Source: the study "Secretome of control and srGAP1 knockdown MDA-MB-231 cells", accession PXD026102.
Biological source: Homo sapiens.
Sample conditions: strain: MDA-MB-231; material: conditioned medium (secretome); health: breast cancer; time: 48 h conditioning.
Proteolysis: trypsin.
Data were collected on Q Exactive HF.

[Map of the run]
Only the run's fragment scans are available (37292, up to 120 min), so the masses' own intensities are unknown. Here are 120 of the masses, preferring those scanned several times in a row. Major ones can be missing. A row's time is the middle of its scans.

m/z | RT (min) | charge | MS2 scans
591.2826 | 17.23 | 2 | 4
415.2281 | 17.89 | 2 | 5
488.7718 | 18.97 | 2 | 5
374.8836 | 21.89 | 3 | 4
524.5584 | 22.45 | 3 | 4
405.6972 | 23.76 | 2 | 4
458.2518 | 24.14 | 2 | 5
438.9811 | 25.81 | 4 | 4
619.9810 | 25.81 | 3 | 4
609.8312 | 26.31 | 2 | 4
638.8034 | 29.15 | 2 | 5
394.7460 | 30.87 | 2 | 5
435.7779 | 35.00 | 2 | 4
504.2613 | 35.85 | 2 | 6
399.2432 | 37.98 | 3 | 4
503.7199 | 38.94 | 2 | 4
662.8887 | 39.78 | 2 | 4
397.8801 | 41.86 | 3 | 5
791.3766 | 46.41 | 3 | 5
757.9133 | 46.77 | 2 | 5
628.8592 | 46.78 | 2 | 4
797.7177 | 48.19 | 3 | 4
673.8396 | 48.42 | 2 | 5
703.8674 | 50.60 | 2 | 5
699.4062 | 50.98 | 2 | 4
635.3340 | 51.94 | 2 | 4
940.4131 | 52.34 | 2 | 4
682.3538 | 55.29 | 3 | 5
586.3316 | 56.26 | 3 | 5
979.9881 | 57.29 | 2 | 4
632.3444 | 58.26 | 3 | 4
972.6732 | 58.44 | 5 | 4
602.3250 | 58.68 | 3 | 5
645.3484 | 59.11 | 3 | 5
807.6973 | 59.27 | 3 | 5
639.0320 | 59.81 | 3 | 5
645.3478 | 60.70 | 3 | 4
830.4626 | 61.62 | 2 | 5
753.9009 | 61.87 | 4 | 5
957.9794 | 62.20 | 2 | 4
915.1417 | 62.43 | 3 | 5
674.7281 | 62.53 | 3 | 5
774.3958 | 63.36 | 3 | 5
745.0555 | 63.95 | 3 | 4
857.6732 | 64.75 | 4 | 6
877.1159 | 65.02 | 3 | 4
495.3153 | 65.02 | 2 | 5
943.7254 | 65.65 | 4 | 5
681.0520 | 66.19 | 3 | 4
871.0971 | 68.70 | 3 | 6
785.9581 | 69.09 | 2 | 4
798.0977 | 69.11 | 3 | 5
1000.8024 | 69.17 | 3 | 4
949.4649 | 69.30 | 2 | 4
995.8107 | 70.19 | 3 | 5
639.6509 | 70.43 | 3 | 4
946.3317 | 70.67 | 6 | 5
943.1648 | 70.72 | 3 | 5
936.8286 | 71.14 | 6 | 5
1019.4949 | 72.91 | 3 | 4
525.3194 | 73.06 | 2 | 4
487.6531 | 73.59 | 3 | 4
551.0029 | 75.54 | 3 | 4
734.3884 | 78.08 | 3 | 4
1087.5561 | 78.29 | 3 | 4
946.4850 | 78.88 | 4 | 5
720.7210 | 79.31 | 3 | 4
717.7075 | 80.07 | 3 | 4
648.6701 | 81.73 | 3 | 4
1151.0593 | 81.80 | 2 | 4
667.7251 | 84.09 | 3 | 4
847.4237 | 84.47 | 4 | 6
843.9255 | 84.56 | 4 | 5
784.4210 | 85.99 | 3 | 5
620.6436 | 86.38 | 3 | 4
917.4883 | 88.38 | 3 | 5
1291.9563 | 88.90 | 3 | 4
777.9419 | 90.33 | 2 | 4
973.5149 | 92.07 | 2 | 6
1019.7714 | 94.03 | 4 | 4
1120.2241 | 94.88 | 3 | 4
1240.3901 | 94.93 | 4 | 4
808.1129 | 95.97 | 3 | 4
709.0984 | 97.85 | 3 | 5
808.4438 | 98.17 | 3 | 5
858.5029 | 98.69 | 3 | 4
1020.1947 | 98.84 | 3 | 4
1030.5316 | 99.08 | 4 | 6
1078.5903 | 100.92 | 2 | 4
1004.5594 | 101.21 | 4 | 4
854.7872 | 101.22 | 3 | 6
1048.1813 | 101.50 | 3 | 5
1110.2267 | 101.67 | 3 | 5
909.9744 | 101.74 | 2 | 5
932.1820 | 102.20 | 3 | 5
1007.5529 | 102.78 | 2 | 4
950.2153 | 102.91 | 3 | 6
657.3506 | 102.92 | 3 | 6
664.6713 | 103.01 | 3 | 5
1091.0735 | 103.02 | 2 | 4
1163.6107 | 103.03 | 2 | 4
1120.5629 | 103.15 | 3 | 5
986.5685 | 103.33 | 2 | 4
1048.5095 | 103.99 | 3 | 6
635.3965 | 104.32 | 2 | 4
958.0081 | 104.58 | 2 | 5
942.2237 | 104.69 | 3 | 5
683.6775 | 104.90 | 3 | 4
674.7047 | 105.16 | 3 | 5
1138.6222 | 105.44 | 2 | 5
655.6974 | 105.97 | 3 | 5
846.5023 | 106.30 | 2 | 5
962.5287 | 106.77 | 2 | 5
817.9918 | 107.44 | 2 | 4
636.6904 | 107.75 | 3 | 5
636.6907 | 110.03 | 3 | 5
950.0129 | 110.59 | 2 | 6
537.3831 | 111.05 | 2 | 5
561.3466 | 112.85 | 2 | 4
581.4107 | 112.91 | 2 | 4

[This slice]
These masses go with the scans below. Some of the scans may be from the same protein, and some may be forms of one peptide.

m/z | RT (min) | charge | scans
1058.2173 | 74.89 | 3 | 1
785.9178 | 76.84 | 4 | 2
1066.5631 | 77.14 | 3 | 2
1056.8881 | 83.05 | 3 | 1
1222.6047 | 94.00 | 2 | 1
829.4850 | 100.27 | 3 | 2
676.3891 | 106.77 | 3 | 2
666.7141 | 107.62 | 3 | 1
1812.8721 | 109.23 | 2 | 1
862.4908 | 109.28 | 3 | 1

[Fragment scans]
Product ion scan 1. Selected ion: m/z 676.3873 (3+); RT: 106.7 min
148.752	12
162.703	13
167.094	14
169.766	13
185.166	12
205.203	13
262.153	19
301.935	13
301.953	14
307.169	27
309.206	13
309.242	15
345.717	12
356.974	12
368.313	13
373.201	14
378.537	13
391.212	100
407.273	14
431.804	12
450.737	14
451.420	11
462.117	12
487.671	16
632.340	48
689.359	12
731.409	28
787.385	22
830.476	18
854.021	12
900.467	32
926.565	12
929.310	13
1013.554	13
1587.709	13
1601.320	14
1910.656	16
Sequences that fit:
1. (cam)-VPIPC(cam)YLIALVVGALESR (speculative)
What each peak is: 262.153 -> y2 +SR; 632.340 -> y6; 731.409 -> y7 +V; 830.476 -> y8 +V; 787.385 -> b6; 900.467 -> b7 +L; 1013.554 -> b8 +I

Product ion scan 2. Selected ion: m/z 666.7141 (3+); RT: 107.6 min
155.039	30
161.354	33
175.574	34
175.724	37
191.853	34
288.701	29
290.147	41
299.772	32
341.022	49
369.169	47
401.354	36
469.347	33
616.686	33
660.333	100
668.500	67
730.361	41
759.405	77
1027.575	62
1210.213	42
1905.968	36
Sequences that fit:
1. VPIPC(cam)YLIALVVGALES(fo)R (tentative)
What each peak is: 290.147 -> y2 +S(fo)R; 660.333 -> y6; 759.405 -> y7 +V; 730.361 -> b6; 1027.575 -> b9 +LIA

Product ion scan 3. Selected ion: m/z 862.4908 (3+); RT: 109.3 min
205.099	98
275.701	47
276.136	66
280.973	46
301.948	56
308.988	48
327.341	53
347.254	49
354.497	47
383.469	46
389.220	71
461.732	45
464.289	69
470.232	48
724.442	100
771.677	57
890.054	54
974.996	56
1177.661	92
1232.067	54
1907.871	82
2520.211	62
Sequences that fit:
1. GFALLFYLEQLLGGPEIFLGFLK (good)
What each peak is: 464.289 -> y4; 724.442 -> y6 +FL; 1177.661 -> y11; 205.099 -> b2 +GF; 276.136 -> b3 +A; 389.220 -> b4 +L

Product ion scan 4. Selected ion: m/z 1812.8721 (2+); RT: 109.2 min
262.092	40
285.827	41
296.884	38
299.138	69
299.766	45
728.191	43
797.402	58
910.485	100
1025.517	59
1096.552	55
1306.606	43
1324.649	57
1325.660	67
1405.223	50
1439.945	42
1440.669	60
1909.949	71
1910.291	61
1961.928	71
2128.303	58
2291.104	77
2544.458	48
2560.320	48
Sequences that fit:
1. MNPNSPSITYDISQLFDFIDDLADLSC(cam)LVYR with an M+2 precursor (speculative)
2. MNPNSPSITYDISQ(deam)LFDFIDDLADLSC(cam)LVYR with an M+1 precursor (speculative)
3. MNPN(deam)SPSITYDISQLFDFIDDLADLSC(cam)LVYR with an M+1 precursor (speculative)
4. MN(deam)PNSPSITYDISQLFDFIDDLADLSC(cam)LVYR with an M+1 precursor (speculative)
A deamidated peptide is hard to tell from a heavier isotope of the unmodified one.
What each peak is for the first candidate: 797.402 -> y6; 910.485 -> y7 +L; 1025.517 -> y8 +D; 1096.552 -> y9 +A; 1324.649 -> y11 +DL; 1961.928 -> y16; 299.138 -> int. PNS; 1325.660 -> y11 13C

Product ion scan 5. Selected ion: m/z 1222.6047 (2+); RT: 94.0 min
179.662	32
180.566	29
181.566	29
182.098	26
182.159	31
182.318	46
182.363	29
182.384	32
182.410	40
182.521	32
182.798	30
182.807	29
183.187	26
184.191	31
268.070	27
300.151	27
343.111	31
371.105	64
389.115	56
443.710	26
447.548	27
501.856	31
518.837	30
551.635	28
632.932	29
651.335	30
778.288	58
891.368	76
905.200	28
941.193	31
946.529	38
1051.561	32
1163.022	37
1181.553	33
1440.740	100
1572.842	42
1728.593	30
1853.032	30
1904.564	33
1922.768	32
Sequences that fit:
1. C(pyrocam)SSAFQNLLPFYSPVVEDFIK (speculative)
What each peak is: 651.335 -> y5; 946.529 -> y8 +PVV; 1440.740 -> y12; 389.115 -> b4; 778.288 -> b7 +FQN; 891.368 -> b8 +L; 371.105 -> b4-18

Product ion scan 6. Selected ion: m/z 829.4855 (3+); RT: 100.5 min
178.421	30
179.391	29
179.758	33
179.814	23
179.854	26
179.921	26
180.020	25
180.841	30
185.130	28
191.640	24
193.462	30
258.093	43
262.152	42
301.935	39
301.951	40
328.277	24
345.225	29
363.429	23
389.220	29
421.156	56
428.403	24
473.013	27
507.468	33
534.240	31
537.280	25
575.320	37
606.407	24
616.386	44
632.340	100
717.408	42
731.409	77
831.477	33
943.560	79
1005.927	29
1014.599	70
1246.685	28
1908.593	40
Sequences that fit:
1. FIQKVPIPC(cam)YLIALVVGALESR (good)
What each peak is: 262.152 -> y2 +SR; 575.320 -> y5 +ALE; 632.340 -> y6 +G; 731.409 -> y7 +V; 943.560 -> y9 +LV; 1014.599 -> y10 +A; 389.220 -> b3 +FIQ; 616.386 -> b5 +KV; 1246.685 -> b10; 421.156 -> int. PC(cam)Y; 534.240 -> int. IPC(cam)Y

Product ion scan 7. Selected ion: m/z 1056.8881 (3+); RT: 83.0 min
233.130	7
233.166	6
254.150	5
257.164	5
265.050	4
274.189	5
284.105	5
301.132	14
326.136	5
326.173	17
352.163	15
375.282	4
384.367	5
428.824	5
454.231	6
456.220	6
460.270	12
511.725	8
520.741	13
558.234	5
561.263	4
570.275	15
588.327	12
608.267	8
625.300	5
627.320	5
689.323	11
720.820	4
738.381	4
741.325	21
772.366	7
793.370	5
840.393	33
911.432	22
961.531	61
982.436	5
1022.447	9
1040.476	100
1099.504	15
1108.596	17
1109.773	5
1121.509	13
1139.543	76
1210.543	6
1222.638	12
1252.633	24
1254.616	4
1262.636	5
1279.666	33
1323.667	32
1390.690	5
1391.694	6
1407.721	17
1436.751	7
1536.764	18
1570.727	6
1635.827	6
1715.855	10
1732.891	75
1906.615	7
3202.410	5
Sequences that fit:
1. (fo)-SVHPYEVAEVIALPVEQGNFPYLQWVR (fair)
2. S(fo)VHPYEVAEVIALPVEQGNFPYLQWVR (speculative)
Positional isomers that this scan does not fully resolve.
What each peak is for the first candidate: 274.189 -> y2 +VR; 460.270 -> y3 +W; 588.327 -> y4 +Q; 961.531 -> y7 +PYL; 1108.596 -> y8 +F; 1222.638 -> y9 +N; 1279.666 -> y10 +G; 1407.721 -> y11 +Q; 1536.764 -> y12 +E; 1635.827 -> y13 +V; 1732.891 -> y14 +P; 352.163 -> b3 +(fo)-SVH; 741.325 -> b6 +PYE; 840.393 -> b7 +V; 911.432 -> b8 +A; 456.220 -> b8^2+; 1040.476 -> b9 +E; 520.741 -> b9^2+; 1139.543 -> b10 +V; 570.275 -> b10^2+; 1252.633 -> b11 +I; 1323.667 -> b12 +A; 1436.751 -> b13 +L; 257.164 -> y2-17; 1262.636 -> y10-17; 1390.690 -> y11-17; 1715.855 -> y14-17; 326.173 -> int. PVE; 454.231 -> int. PVEQ; 625.300 -> int. PVEQGN; 689.323 -> int. PYEVAE; 1391.694 -> y11-17 13C

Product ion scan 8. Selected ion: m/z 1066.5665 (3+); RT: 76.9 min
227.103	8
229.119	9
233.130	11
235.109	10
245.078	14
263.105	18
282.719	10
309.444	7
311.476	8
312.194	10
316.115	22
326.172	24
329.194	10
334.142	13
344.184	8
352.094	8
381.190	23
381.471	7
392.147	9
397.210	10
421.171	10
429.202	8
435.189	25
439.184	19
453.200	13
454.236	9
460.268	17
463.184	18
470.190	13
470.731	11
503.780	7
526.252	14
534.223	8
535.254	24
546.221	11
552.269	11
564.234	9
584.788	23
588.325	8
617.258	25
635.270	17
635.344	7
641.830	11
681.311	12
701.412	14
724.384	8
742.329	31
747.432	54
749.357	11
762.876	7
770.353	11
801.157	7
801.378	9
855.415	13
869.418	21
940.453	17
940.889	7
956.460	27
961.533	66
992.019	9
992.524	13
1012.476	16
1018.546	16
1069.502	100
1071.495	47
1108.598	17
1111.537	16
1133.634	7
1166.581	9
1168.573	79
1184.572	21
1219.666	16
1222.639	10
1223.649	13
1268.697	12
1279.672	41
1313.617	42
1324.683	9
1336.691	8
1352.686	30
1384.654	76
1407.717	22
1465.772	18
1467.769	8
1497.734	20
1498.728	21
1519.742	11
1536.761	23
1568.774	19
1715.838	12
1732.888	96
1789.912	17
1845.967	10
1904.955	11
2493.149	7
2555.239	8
Sequences that fit:
1. SVH(cam)PYEVAEVIALPVEQGNFPYLQWVR (tentative)
2. (cam)-SVHPYEVAEVIALPVEQGNFPYLQWVR (speculative)
Positional isomers that this scan does not fully resolve.
What each peak is for the first candidate: 460.268 -> y3 +WVR; 588.325 -> y4 +Q; 701.412 -> y5 +L; 961.533 -> y7 +PY; 1108.598 -> y8 +F; 1222.639 -> y9 +N; 1279.672 -> y10 +G; 1407.717 -> y11 +Q; 1536.761 -> y12 +E; 1732.888 -> y14 +PV; 1845.967 -> y15 +L; 381.190 -> b3 +SVH(cam); 770.353 -> b6 +PYE; 869.418 -> b7 +V; 940.453 -> b8 +A; 470.731 -> b8^2+; 1069.502 -> b9 +E; 535.254 -> b9^2+; 1168.573 -> b10 +V; 584.788 -> b10^2+; 1352.686 -> b12 +IA; 1465.772 -> b13 +L; 1519.742 -> y12-17; 1715.838 -> y14-17; 526.252 -> b9-18^2+; 724.384 -> b13-18^2+; 229.119 -> int. EV; 326.172 -> int. PVE; 429.202 -> int. EVAE; 1223.649 -> y9 13C

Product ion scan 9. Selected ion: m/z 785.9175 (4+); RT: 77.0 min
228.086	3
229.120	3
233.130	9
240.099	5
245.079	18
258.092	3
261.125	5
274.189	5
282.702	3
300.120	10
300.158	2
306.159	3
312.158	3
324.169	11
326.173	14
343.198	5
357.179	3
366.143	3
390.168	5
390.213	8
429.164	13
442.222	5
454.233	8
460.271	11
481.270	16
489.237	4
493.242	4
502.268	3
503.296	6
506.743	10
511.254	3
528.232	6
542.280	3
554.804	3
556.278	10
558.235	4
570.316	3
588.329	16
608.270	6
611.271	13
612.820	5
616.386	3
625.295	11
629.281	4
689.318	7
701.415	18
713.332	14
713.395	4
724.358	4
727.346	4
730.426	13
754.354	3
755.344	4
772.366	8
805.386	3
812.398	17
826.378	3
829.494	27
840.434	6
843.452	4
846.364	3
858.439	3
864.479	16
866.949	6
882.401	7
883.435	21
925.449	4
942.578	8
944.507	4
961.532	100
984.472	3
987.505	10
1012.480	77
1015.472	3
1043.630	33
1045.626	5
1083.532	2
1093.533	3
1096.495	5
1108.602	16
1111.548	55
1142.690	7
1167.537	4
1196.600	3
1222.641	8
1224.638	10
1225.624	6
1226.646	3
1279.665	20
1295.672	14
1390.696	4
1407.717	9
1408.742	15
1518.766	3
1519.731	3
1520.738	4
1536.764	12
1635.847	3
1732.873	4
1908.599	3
Sequences that fit:
1. SVHPYEVAEVIALPVEQGNFPYLQWVR (firm)
What each peak is: 274.189 -> y2 +VR; 460.271 -> y3 +W; 588.329 -> y4 +Q; 701.415 -> y5 +L; 864.479 -> y6 +Y; 961.532 -> y7 +P; 481.270 -> y7^2+; 1108.602 -> y8 +F; 554.804 -> y8^2+; 1222.641 -> y9 +N; 1279.665 -> y10 +G; 1407.717 -> y11 +Q; 1536.764 -> y12 +E; 1635.847 -> y13 +V; 866.949 -> y14^2+ +P; 324.169 -> b3 +SVH; 713.332 -> b6 +PYE; 812.398 -> b7 +V; 883.435 -> b8 +A; 442.222 -> b8^2+; 1012.480 -> b9 +E; 506.743 -> b9^2+; 1111.548 -> b10 +V; 556.278 -> b10^2+; 1224.638 -> b11 +I; 612.820 -> b11^2+; 1295.672 -> b12 +A; 570.316 -> y4-18; 944.507 -> y7-17; 1390.696 -> y11-17; 1518.766 -> y12-18; 1519.731 -> y12-17; 858.439 -> y14-17^2+; 306.159 -> b3-18; 1093.533 -> b10-18; 229.120 -> int. EV; 233.130 -> int. PY-28; 261.125 -> int. PY; 300.158 -> int. EVA; 326.173 -> int. PVE; 357.179 -> int. VEQ; 390.168 -> int. PYE; 454.233 -> int. PVEQ; 489.237 -> int. PYEV; 502.268 -> int. PYLQ; 511.254 -> int. PVEQG; 625.295 -> int. PVEQGN; 689.318 -> int. PYEVAE; 1520.738 -> y12-17 13C

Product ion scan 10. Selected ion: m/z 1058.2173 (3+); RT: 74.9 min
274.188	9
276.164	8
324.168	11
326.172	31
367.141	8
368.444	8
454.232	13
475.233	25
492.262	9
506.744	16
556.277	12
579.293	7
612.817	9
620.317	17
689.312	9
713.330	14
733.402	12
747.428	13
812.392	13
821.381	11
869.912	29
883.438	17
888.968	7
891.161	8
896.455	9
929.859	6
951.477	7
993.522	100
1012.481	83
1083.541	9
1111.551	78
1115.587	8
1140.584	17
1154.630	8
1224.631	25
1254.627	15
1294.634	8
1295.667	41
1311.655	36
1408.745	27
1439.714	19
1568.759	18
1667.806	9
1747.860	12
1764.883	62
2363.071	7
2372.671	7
Relative to scan 9, the neutral mass is about 31.99 Da heavier. Recurring here: scan 9's b9, b9^2+, b10, b10^2+, b11, b11^2+, b12 and y2. Moved by the same mass: scan 9's y3 to 492.262, y4 to 620.317, y5 to 733.402, y6 to 896.455, y7 to 993.522.
Sequences that fit:
1. SVHPYEVAEVIALPVEQGNFPYLQW(diox)VR (good)
What each peak is: 274.188 -> y2 +VR; 492.262 -> y3 +W(diox); 620.317 -> y4 +Q; 733.402 -> y5 +L; 896.455 -> y6 +Y; 993.522 -> y7 +P; 1140.584 -> y8 +F; 1254.627 -> y9 +N; 1311.655 -> y10 +G; 1439.714 -> y11 +Q; 1568.759 -> y12 +E; 1667.806 -> y13 +V; 1764.883 -> y14 +P; 324.168 -> b3 +SVH; 713.330 -> b6 +PYE; 812.392 -> b7 +V; 883.438 -> b8 +A; 1012.481 -> b9 +E; 506.744 -> b9^2+; 1111.551 -> b10 +V; 556.277 -> b10^2+; 1224.631 -> b11 +I; 612.817 -> b11^2+; 1295.667 -> b12 +A; 1408.745 -> b13 +L; 475.233 -> y3-17; 1294.634 -> y10-17; 1747.860 -> y14-17; 951.477 -> b18-17^2+; 326.172 -> int. PVE; 454.232 -> int. PVEQ; 689.312 -> int. PYEVAE

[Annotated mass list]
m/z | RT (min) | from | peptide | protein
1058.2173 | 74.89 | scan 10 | SVHPYEVAEVIALPVEQGNFPYLQW(diox)VR | CUTA
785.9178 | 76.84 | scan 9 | SVHPYEVAEVIALPVEQGNFPYLQWVR | CUTA
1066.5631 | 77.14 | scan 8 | SVH(cam)PYEVAEVIALPVEQGNFPYLQWVR (uncertain) | CUTA, if the peptide is right
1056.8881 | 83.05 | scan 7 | (fo)-SVHPYEVAEVIALPVEQGNFPYLQWVR (site uncertain) | CUTA
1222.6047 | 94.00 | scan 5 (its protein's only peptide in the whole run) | C(pyrocam)SSAFQNLLPFYSPVVEDFIK (only a guess) | SAAL1, if the peptide is right (rests on one peptide)
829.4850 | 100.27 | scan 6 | FIQKVPIPC(cam)YLIALVVGALESR | LTA4H
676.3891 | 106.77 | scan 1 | (cam)-VPIPC(cam)YLIALVVGALESR (only a guess) | LTA4H, if the peptide is right
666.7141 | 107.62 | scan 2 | VPIPC(cam)YLIALVVGALES(fo)R (only a guess) | LTA4H, if the peptide is right
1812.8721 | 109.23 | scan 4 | MNPNSPSITYDISQLFDFIDDLADLSC(cam)LVYR with an M+2 precursor (only a guess) | ERH, if the peptide is right
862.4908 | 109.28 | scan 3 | GFALLFYLEQLLGGPEIFLGFLK | LTA4H

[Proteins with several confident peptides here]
- Scans 3 and 6: 2 peptides of Leukotriene A-4 hydrolase (LTA4H, P09960). These scans cover residues 192-213 and 387-409 of its 611 residues. Scans 1 and 2 may belong here too.